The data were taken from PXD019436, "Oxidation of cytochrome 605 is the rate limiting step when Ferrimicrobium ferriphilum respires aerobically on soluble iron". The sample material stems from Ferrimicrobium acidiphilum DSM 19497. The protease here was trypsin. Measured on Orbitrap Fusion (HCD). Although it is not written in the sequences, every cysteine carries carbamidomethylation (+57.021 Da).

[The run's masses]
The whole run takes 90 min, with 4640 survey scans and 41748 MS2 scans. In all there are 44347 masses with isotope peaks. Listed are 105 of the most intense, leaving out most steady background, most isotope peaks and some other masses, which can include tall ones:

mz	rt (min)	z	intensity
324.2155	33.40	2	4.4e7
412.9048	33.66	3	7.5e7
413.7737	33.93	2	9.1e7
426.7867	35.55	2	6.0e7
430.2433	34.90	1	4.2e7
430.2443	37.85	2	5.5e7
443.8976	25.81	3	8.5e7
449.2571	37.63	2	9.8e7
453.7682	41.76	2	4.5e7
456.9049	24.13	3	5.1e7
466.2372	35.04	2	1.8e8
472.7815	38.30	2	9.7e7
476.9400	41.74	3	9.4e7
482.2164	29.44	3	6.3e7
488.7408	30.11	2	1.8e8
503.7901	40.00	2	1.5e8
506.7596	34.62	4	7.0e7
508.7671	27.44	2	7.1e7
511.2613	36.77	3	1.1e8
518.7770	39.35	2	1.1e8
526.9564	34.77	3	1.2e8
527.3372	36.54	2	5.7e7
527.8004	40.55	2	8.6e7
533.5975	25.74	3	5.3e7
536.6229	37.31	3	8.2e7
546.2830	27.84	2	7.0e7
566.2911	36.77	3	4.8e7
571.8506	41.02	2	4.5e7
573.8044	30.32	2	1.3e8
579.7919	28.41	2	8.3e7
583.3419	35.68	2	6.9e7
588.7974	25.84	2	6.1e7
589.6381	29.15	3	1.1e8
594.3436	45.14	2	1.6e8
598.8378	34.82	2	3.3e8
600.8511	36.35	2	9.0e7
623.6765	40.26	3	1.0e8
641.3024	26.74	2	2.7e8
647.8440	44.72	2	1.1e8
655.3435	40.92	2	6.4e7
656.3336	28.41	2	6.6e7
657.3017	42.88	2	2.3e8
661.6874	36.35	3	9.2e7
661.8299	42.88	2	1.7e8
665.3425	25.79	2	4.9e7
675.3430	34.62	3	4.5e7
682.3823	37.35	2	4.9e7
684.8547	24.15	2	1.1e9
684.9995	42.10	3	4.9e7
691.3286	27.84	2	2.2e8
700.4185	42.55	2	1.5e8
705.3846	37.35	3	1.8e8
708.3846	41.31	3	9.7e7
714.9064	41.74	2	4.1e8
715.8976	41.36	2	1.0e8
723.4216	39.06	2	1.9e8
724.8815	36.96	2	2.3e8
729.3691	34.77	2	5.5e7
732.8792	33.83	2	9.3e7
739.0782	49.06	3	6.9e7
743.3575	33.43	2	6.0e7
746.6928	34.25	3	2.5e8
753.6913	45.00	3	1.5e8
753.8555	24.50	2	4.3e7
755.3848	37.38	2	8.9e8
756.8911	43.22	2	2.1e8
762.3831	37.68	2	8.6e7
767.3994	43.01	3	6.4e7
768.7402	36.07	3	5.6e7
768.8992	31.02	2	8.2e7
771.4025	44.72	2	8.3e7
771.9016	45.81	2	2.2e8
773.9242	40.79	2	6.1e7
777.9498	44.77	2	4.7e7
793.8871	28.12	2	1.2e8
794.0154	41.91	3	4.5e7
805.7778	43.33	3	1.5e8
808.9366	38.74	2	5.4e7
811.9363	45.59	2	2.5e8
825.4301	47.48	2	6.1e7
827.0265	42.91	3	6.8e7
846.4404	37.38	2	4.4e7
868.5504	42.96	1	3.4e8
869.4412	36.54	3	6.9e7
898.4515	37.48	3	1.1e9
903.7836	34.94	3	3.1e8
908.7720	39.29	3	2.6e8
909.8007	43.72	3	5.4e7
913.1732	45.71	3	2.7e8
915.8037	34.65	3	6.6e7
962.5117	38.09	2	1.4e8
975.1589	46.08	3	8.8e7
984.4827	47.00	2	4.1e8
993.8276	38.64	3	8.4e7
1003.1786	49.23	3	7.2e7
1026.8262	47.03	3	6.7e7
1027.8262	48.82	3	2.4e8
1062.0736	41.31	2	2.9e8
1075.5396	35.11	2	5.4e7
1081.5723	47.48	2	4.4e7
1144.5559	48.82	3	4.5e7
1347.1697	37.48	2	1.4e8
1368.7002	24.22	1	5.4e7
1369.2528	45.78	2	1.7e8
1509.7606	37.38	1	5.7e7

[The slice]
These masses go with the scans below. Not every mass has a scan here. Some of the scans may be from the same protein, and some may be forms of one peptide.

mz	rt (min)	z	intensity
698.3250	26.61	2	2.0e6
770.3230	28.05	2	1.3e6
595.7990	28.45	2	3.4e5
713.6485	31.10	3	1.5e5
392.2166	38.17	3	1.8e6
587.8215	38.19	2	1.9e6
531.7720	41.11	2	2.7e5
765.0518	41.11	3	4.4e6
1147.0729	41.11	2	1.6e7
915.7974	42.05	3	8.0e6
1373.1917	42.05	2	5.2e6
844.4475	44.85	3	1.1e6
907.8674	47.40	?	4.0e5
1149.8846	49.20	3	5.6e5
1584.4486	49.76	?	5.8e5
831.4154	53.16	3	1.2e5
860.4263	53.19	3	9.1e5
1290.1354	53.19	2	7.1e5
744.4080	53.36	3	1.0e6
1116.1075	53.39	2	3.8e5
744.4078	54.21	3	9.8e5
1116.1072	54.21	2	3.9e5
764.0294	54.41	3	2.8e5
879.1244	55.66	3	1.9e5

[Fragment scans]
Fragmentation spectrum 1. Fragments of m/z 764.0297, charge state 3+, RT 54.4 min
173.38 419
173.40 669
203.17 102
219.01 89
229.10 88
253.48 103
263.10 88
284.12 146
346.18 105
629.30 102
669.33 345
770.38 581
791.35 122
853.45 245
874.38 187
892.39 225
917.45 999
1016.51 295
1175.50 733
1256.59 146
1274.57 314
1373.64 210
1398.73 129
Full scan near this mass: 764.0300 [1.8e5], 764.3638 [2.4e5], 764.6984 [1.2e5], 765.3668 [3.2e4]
Best hit: WSN(deam)GTPFTPADVVFTFDM(ox)LK
Confidence: medium, 80%
Other contenders: something else (very low, 20%)
Matched peaks:
669.33: y5
770.38: y6
917.45: y7
1016.51: y8
892.39: b8
1175.50: b11
1274.57: b12
1373.64: b13
853.45: y7-CH4SO
874.38: b8-H2O
263.10: FD internal
284.12: PAD internal
346.18: TPF internal
629.30: PFTPAD internal

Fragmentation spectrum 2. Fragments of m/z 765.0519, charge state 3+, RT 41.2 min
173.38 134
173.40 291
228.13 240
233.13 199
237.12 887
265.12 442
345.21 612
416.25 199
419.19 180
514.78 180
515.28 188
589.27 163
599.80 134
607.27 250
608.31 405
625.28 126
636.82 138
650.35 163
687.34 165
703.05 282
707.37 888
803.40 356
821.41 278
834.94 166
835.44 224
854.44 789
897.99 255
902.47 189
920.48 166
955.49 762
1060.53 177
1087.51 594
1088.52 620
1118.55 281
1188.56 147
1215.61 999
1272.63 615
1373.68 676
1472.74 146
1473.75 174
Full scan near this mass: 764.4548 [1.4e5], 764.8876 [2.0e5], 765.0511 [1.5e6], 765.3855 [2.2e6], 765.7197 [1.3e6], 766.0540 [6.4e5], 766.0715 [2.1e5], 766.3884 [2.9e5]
Best hit: TYTATSPVVTGPYTFGSFAPTK
Confidence: high, 99%
Matched peaks:
345.21: y3
416.25: y4
650.35: y6
707.37: y7
854.44: y8
955.49: y9
1118.55: y10
1215.61: y11
608.31: y11++
1272.63: y12
636.82: y12++
1373.68: y13
687.34: y13++
1472.74: y14
834.94: y16++
265.12: b2
625.28: b6
821.41: b8
920.48: b9
419.19: b4-H2O
607.27: b6-H2O
803.40: b8-H2O
902.47: b9-H2O
1060.53: b11-H2O
237.12: a2
835.44: y16++ isotope
1473.75: y14 isotope

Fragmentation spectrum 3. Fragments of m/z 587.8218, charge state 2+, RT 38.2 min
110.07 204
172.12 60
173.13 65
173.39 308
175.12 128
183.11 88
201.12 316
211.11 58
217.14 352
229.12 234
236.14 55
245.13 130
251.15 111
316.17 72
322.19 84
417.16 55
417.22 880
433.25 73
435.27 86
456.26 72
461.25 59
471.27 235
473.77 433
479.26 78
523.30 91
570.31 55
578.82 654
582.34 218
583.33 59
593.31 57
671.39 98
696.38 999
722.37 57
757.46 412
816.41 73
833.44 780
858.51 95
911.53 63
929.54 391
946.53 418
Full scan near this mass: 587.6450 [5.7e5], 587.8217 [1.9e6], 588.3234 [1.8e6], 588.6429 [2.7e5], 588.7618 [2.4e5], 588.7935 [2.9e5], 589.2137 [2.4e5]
Best hit: EVLHNFLFR
Confidence: high, 99%
Matched peaks:
175.12: y1
322.19: y2
435.27: y3
582.34: y4
696.38: y5
833.44: y6
417.22: y6++
946.53: y7
473.77: y7++
523.30: y8++
229.12: b2
479.26: b4
593.31: b5
816.41: y6-NH3
211.11: b2-H2O
461.25: b4-H2O
722.37: b6-H2O
201.12: a2
578.82: parent-H2O++
251.15: LH internal
110.07: immonium H

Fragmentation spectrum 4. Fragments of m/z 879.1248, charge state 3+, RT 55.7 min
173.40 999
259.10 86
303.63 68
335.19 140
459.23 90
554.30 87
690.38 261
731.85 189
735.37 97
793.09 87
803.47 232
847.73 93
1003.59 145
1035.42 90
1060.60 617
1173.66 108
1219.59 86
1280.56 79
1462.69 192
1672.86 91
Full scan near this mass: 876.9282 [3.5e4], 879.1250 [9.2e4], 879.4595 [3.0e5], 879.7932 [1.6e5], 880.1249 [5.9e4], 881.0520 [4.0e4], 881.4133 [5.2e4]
Best hit: unknown

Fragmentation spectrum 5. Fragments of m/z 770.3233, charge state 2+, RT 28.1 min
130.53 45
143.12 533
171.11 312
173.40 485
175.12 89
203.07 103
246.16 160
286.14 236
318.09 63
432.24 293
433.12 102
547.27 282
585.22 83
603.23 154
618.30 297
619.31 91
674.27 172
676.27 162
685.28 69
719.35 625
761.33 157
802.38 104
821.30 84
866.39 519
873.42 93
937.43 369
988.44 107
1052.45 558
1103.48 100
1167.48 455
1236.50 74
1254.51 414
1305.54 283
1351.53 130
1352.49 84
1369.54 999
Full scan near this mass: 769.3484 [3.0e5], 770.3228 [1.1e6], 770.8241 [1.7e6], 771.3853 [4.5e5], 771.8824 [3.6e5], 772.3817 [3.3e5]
Best hit: AVDSDDAM(ox)TADWAR
Confidence: high, 99%
Matched peaks:
175.12: y1
246.16: y2
432.24: y3
547.27: y4
618.30: y5
719.35: y6
866.39: y7
937.43: y8
1052.45: y9
1167.48: y10
1254.51: y11
1369.54: y12
685.28: y12++
171.11: b2
286.14: b3
603.23: b6
674.27: b7
821.30: b8
802.38: y7-CH4SO
873.42: y8-CH4SO
1103.48: y10-CH4SO
1236.50: y11-H2O
1305.54: y12-CH4SO
1351.53: y12-H2O
676.27: y12-H2O++
585.22: b6-H2O
143.12: a2
761.33: parent-H2O++
203.07: DS internal
433.12: DSDD internal

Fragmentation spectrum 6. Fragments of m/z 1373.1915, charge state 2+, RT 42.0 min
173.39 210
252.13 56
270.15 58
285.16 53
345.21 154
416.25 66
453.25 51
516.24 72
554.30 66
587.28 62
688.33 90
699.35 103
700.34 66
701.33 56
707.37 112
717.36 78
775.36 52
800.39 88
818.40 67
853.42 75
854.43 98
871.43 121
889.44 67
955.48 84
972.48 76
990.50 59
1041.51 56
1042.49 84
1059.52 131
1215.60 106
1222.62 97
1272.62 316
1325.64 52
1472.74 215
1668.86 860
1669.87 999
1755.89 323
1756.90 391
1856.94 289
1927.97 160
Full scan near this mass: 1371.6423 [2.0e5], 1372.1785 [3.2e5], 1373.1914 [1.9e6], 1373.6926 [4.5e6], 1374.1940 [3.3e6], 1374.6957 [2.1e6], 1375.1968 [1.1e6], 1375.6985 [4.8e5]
Against scan 2, the neutral mass is about 452.23 Da heavier. Shared peaks include scan 2's y3, y4, y7, y8, y9, y11, y12 and y14. Moved by the same mass: that scan's b2 to 717.36 (b7 here).
Best hit: VANPATYTATSPVVTGPYTFGSFAPTK
Confidence: high, 99%
Matched peaks:
345.21: y3
416.25: y4
707.37: y7
854.43: y8
955.48: y9
1215.60: y11
1272.62: y12
1472.74: y14
1668.86: y16
1755.89: y17
1856.94: y18
1927.97: y19
285.16: b3
453.25: b5
554.30: b6
717.36: b7
818.40: b8
889.44: b9
990.50: b10
1222.62: y24-NH3++
699.35: b7-H2O
700.34: b7-NH3
800.39: b8-H2O
871.43: b9-H2O
972.48: b10-H2O
1059.52: b11-H2O
252.13: PAT-H2O internal
270.15: PAT internal
1669.87: y16 isotope
1756.90: y17 isotope

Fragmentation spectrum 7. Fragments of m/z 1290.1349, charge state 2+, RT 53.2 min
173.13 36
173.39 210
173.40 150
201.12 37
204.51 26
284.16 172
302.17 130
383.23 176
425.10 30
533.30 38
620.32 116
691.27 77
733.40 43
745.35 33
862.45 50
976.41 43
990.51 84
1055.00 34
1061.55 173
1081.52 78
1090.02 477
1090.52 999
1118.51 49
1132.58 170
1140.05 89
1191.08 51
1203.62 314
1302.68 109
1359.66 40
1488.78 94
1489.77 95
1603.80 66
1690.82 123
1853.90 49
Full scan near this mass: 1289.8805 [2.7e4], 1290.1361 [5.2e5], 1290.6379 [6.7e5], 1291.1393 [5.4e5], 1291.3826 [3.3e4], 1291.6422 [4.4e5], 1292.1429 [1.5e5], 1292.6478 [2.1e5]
Best hit: SITVPNNYSDWVAAAQEISSELGK
Confidence: high, 99%
Matched peaks:
533.30: y5
620.32: y6
733.40: y7
862.45: y8
990.51: y9
1061.55: y10
1132.58: y11
1203.62: y12
1302.68: y13
1488.78: y14
1603.80: y15
1690.82: y16
1853.90: y17
1090.02: y20++
201.12: b2
302.17: b3
1081.52: y20-NH3++
284.16: b3-H2O
383.23: b4-H2O
173.13: a2
691.27: PNNYSD internal
1090.52: y20++ isotope
1489.77: y14 isotope

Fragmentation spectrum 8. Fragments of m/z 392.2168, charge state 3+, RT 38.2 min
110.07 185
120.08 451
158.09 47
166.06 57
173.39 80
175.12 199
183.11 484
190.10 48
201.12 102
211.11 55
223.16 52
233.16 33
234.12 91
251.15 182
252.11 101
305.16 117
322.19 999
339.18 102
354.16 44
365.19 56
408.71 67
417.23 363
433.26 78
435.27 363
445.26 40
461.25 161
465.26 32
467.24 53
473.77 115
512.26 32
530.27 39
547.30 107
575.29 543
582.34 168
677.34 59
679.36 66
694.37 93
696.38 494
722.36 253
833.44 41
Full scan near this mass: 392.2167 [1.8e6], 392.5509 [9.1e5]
Same neutral mass as scan 3, in a different charge state and at about the same time. The peaks in common include that scan's y1, y2, y3, y4, y5, y6, y6++ and y7++.
Best hit: EVLHNFLFR
Confidence: high, 99%
Matched peaks:
175.12: y1
322.19: y2
435.27: y3
582.34: y4
696.38: y5
833.44: y6
417.23: y6++
473.77: y7++
158.09: y1-NH3
305.16: y2-NH3
679.36: y5-NH3
408.71: y6-NH3++
465.26: y7-NH3++
211.11: b2-H2O
461.25: b4-H2O
575.29: b5-H2O
722.36: b6-H2O
201.12: a2
223.16: LH-CO internal
251.15: LH internal
252.11: HN internal
365.19: LHN internal
512.26: LHNF internal
110.07: immonium H
120.08: immonium F

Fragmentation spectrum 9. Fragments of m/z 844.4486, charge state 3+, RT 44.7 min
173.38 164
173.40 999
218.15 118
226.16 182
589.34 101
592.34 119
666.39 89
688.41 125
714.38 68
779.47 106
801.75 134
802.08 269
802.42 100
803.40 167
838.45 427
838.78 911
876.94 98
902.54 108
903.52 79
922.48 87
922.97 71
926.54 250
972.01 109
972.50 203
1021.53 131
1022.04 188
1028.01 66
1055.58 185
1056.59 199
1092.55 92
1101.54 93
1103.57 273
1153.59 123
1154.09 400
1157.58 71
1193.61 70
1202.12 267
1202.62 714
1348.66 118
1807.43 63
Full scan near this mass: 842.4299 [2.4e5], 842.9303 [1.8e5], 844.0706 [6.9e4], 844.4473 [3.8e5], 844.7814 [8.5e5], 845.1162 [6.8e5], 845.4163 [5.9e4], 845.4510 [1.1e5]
Best hit: KPTYVVTLSDEDKEFLTSFIAK
Confidence: high, 99%
Matched peaks:
218.15: y2
666.39: y6
779.47: y7
926.54: y8
1055.58: y9
592.34: y10++
714.38: y12++
922.48: y16++
972.01: y17++
1021.53: y18++
1153.59: y20++
1202.12: y21++
801.75: y21+++
226.16: b2
589.34: b5
688.41: b6
902.54: b8
1348.66: b12
803.40: b14++
876.94: b15++
1157.58: b20++
1193.61: y21-NH3++
1092.55: b19-NH3++
838.45: parent-H2O+++
838.78: parent-NH3+++
802.08: y21+++ isotope
1022.04: y18++ isotope
1056.59: y9 isotope
1202.62: y21++ isotope

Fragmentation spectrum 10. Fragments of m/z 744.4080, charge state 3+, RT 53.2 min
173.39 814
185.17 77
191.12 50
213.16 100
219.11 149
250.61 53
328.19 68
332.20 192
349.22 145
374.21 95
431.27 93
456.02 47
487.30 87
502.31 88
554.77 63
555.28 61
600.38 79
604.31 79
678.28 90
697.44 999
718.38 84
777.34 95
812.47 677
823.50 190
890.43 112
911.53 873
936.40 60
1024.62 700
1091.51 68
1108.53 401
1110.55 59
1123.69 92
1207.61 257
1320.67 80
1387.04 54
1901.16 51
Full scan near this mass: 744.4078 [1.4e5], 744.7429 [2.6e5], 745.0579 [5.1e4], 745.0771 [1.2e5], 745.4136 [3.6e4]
Best hit: FAIVASEFNQ(deam)VIVDPLLAGAR
Confidence: low, 60%
Other contenders: FAIVASEFN(deam)QVIVDPLLAGAR (very low, 35%)
The fragments leave the site open.
Matched peaks for the first candidate:
374.21: y4
487.30: y5
600.38: y6
697.44: y7
349.22: y7++
812.47: y8
911.53: y9
1024.62: y10
1123.69: y11
219.11: b2
332.20: b3
431.27: b4
502.31: b5
718.38: b7
1108.53: b10
1207.61: b11
1091.51: b10-NH3
191.12: a2
185.17: IV-CO internal
213.16: IV internal
328.19: IVD internal

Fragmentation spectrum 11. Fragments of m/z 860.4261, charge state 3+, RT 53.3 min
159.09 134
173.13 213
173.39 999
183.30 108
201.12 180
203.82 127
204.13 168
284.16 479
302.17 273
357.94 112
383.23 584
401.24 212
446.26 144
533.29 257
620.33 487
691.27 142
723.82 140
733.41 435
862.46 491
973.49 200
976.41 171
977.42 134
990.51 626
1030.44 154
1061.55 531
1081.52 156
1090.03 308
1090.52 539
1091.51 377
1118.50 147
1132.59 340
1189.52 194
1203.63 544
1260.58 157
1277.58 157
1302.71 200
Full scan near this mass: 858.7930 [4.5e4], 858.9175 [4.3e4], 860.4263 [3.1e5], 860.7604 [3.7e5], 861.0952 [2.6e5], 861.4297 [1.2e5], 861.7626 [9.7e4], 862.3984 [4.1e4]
The same neutral mass as scan 7, in a different charge state and at about the same time. Shared peaks include that scan's y6, y7, y8, y9, y10, y11, y12 and y20++.
Best hit: SITVPNNYSDWVAAAQEISSELGK
Confidence: high, 99%
Matched peaks:
204.13: y2
446.26: y4
533.29: y5
620.33: y6
733.41: y7
862.46: y8
990.51: y9
1061.55: y10
1132.59: y11
1203.63: y12
1302.71: y13
1090.03: y20++
201.12: b2
302.17: b3
401.24: b4
1091.51: b10
1277.58: b11
973.49: y9-NH3
1081.52: y20-NH3++
284.16: b3-H2O
383.23: b4-H2O
173.13: a2
691.27: PNNYSD internal
159.09: immonium W
1090.52: y20++ isotope

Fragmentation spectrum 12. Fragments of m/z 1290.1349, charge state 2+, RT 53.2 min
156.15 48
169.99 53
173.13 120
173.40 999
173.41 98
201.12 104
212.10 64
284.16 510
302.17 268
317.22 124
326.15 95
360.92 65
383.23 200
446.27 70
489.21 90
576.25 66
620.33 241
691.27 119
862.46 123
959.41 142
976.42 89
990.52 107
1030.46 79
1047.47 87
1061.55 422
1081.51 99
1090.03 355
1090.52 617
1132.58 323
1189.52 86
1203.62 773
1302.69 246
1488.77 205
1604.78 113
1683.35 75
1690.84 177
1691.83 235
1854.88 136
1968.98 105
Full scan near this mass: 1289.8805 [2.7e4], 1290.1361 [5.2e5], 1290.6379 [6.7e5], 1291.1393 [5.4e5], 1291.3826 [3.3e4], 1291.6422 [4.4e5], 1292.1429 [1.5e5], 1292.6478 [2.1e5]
Same precursor as scan 7 and at about the same time. The peaks in common include that scan's y9, y10, y11, y12, y13, y14, y16 and y20++.
Best hit: SITVPNNYSDWVAAAQEISSELGK
Confidence: high, 99%
Matched peaks:
317.22: y3
446.27: y4
620.33: y6
862.46: y8
990.52: y9
1061.55: y10
1132.58: y11
1203.62: y12
1302.69: y13
1488.77: y14
1690.84: y16
1090.03: y20++
201.12: b2
302.17: b3
1081.51: y20-NH3++
284.16: b3-H2O
383.23: b4-H2O
173.13: a2
212.10: PN internal
326.15: PNN internal
489.21: PNNY internal
691.27: PNNYSD internal
1090.52: y20++ isotope
1691.83: y16 isotope

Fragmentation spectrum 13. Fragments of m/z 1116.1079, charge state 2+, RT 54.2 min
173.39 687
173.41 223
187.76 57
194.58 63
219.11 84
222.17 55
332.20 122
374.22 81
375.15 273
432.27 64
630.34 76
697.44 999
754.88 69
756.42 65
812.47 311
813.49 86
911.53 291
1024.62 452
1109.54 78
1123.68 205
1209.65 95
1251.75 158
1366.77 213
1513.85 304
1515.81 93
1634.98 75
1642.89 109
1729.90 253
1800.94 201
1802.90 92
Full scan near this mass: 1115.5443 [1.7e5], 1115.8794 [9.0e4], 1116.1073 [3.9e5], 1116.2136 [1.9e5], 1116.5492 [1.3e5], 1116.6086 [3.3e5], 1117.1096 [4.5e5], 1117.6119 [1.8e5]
Best hit: FAIVASEFN(deam)QVIVDPLLAGAR
Confidence: fairly high, 95%
Matched peaks:
374.22: y4
697.44: y7
812.47: y8
911.53: y9
1024.62: y10
1123.68: y11
1251.75: y12
1366.77: y13
1513.85: y14
1642.89: y15
1729.90: y16
1800.94: y17
219.11: b2
332.20: b3

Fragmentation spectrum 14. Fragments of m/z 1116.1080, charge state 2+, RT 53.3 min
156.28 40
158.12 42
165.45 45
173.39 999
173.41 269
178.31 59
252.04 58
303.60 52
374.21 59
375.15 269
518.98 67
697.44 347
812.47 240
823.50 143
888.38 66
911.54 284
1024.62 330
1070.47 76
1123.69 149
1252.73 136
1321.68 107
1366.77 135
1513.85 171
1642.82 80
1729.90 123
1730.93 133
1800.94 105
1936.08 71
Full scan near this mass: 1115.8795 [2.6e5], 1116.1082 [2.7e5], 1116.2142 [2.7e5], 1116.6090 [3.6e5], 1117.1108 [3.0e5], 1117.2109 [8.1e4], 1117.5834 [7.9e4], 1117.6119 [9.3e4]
Same precursor as scan 13. A modification may sit on another residue here, which would move the fragments between the two sites. The peaks in common include scan 13's y8, y9, y10, y11, y13, y14, y16 and y17.
Best hit: FAIVASEFNQ(deam)VIVDPLLAGAR
Confidence: fairly high, 95%
Matched peaks:
374.21: y4
697.44: y7
812.47: y8
911.54: y9
1024.62: y10
1123.69: y11
1252.73: y12
1366.77: y13
1513.85: y14
1729.90: y16
1800.94: y17

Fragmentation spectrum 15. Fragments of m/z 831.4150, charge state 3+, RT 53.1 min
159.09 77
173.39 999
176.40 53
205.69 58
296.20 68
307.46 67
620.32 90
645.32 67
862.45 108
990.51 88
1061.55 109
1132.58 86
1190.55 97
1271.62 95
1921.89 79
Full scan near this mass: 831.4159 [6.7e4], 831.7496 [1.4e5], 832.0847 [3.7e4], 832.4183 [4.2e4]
Compared with scan 7, the neutral mass is about 87.03 Da lighter. Shared peaks include that scan's y6, y8, y9, y10 and y11.
Best hit: ITVPNNYSDWVAAAQEISSELGK
Confidence: fairly high, 90%
Matched peaks:
620.32: y6
862.45: y8
990.51: y9
1061.55: y10
1132.58: y11
1190.55: b10
296.20: b3-H2O
159.09: immonium W

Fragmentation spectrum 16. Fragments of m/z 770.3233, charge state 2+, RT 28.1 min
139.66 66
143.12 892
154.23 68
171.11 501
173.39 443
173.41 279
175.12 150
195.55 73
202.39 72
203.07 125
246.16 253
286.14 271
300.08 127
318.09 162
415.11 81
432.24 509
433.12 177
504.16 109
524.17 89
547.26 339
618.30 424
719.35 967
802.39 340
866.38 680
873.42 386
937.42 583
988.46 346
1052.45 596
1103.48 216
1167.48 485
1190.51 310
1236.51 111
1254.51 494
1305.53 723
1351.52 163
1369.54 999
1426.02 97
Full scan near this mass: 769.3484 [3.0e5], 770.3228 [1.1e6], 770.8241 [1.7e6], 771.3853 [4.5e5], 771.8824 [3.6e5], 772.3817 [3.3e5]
Same precursor as scan 5 and at about the same time. The peaks in common include scan 5's y5, y6, y7, y8, y9, y10, y11 and y12.
Best hit: AVDSDDAM(ox)TADWAR
Confidence: high, 99%
Matched peaks:
175.12: y1
246.16: y2
432.24: y3
547.26: y4
618.30: y5
719.35: y6
866.38: y7
937.42: y8
1052.45: y9
1167.48: y10
1254.51: y11
1369.54: y12
171.11: b2
286.14: b3
802.39: y7-CH4SO
873.42: y8-CH4SO
988.46: y9-CH4SO
1103.48: y10-CH4SO
1190.51: y11-CH4SO
1236.51: y11-H2O
1305.53: y12-CH4SO
1351.52: y12-H2O
143.12: a2
203.07: DS internal
300.08: DSD-H2O internal
318.09: DSD internal
433.12: DSDD internal

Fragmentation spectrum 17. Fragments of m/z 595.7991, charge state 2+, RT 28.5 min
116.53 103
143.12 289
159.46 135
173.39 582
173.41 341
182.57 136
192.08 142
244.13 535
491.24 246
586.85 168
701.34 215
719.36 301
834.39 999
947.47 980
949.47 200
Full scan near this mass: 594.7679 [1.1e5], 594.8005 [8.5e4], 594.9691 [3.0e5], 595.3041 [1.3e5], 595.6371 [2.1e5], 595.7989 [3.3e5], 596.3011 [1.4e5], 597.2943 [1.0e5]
Best hit: SGVLDQ(deam)VGGTEK
Confidence: fairly high, 90%
Matched peaks:
491.24: y5
719.36: y7
834.39: y8
947.47: y9
244.13: b3
701.34: y7-H2O

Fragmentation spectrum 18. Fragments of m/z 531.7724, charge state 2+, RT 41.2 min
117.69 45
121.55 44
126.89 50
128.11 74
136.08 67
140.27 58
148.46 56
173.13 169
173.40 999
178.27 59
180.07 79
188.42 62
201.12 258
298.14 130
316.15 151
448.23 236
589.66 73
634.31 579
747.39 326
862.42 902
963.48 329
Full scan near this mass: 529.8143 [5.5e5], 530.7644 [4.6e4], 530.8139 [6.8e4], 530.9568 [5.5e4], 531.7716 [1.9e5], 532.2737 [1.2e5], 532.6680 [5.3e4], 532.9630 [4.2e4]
Best hit: VTDLWSWR
Confidence: high, 99%
Matched peaks:
448.23: y3
634.31: y4
747.39: y5
862.42: y6
963.48: y7
201.12: b2
316.15: b3
298.14: b3-H2O
173.13: a2

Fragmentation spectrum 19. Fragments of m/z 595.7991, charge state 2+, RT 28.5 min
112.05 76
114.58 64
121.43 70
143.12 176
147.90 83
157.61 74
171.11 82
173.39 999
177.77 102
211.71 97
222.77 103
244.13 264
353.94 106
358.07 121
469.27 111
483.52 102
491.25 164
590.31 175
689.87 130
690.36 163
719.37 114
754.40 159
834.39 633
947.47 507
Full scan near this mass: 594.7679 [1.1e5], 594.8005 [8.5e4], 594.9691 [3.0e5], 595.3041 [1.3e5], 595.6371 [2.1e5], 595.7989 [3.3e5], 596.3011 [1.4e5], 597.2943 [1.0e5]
Same precursor as scan 17 and at about the same time. Recurring here: scan 17's b3, y5, y7, y8 and y9.
Best hit: SGVLDQ(deam)VGGTEK
Confidence: fairly high, 90%
Matched peaks:
491.25: y5
590.31: y6
719.37: y7
834.39: y8
947.47: y9
244.13: b3

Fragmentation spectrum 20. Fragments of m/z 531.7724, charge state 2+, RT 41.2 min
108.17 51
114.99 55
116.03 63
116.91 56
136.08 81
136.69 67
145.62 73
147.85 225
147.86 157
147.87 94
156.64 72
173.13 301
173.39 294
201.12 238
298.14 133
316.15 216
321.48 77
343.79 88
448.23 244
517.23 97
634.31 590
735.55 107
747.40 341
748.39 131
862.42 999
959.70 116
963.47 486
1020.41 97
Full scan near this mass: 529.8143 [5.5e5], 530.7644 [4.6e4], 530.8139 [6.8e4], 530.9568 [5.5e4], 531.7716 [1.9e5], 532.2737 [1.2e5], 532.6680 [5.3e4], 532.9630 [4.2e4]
Same precursor as scan 18 and at about the same time. Shared peaks include scan 18's b2, b3, y3, y4, y5, y6 and y7.
Best hit: VTDLWSWR
Confidence: high, 99%
Matched peaks:
448.23: y3
634.31: y4
747.40: y5
862.42: y6
963.47: y7
201.12: b2
316.15: b3
298.14: b3-H2O
173.13: a2

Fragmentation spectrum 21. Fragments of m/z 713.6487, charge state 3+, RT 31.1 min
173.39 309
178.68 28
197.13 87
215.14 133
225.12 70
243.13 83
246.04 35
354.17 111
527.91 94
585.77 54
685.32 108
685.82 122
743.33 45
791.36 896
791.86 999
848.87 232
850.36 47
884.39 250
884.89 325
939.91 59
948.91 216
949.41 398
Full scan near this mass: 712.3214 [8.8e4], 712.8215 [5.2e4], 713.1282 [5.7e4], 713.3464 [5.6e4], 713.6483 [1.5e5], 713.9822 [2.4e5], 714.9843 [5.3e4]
Best hit: ELEADPDAEEGRFSMESAR
Confidence: fairly high, 90%
Matched peaks:
685.32: y12++
791.36: y14++
848.87: y15++
884.39: y16++
948.91: y17++
243.13: b2
939.91: y17-H2O++
225.12: b2-H2O
354.17: b3-H2O
215.14: a2
685.82: y12++ isotope
791.86: y14++ isotope
884.89: y16++ isotope
949.41: y17++ isotope

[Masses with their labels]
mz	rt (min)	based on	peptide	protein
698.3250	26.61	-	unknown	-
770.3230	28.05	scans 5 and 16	AVDSDDAM(ox)TADWAR	guaA
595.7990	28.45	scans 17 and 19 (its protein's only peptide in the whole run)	SGVLDQ(deam)VGGTEK	dnaB (rests on one peptide)
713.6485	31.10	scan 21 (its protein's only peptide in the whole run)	ELEADPDAEEGRFSMESAR	sigB (rests on one peptide)
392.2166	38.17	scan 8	EVLHNFLFR	guaA
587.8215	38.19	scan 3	EVLHNFLFR	guaA
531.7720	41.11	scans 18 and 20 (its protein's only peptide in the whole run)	VTDLWSWR	Putative FAD-linked oxidoreductase (A0A0D8FWB0) (rests on one peptide)
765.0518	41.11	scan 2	TYTATSPVVTGPYTFGSFAPTK	appA2
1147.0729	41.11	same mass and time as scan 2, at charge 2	TYTATSPVVTGPYTFGSFAPTK	appA2
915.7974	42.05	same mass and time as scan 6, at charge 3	VANPATYTATSPVVTGPYTFGSFAPTK	appA2
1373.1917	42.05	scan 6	VANPATYTATSPVVTGPYTFGSFAPTK	appA2
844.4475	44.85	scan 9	KPTYVVTLSDEDKEFLTSFIAK	Integrase core domain protein (A0A0D8FQ37)
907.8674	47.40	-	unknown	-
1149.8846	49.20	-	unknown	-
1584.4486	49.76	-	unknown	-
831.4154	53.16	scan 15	ITVPNNYSDWVAAAQEISSELGK	appA2
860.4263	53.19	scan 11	SITVPNNYSDWVAAAQEISSELGK	appA2
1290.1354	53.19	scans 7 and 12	SITVPNNYSDWVAAAQEISSELGK	appA2
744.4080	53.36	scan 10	FAIVASEFNQ(deam)VIVDPLLAGAR (site uncertain)	ribH
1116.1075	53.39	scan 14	FAIVASEFNQ(deam)VIVDPLLAGAR	ribH
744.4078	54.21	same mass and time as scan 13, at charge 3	FAIVASEFN(deam)QVIVDPLLAGAR	ribH
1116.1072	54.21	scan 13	FAIVASEFN(deam)QVIVDPLLAGAR	ribH
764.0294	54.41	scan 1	WSN(deam)GTPFTPADVVFTFDM(ox)LK (uncertain)	appA2, if the peptide is right
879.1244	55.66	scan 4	unknown	-

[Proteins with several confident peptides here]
- Scans 2, 6, 7, 11, 12 and 15: 4 peptides of Oligopeptide-binding protein AppA (appA2, A0A0D8FSY8). These scans cover residues 194-220 and 392-415 of its 564 residues. Scan 1 may belong here too.
- Scans 3, 5, 8 and 16: 2 peptides of GMP synthase [glutamine-hydrolyzing] (guaA, A0A0D8FXT2). These scans cover residues 184-192 and 464-477 of its 515 residues.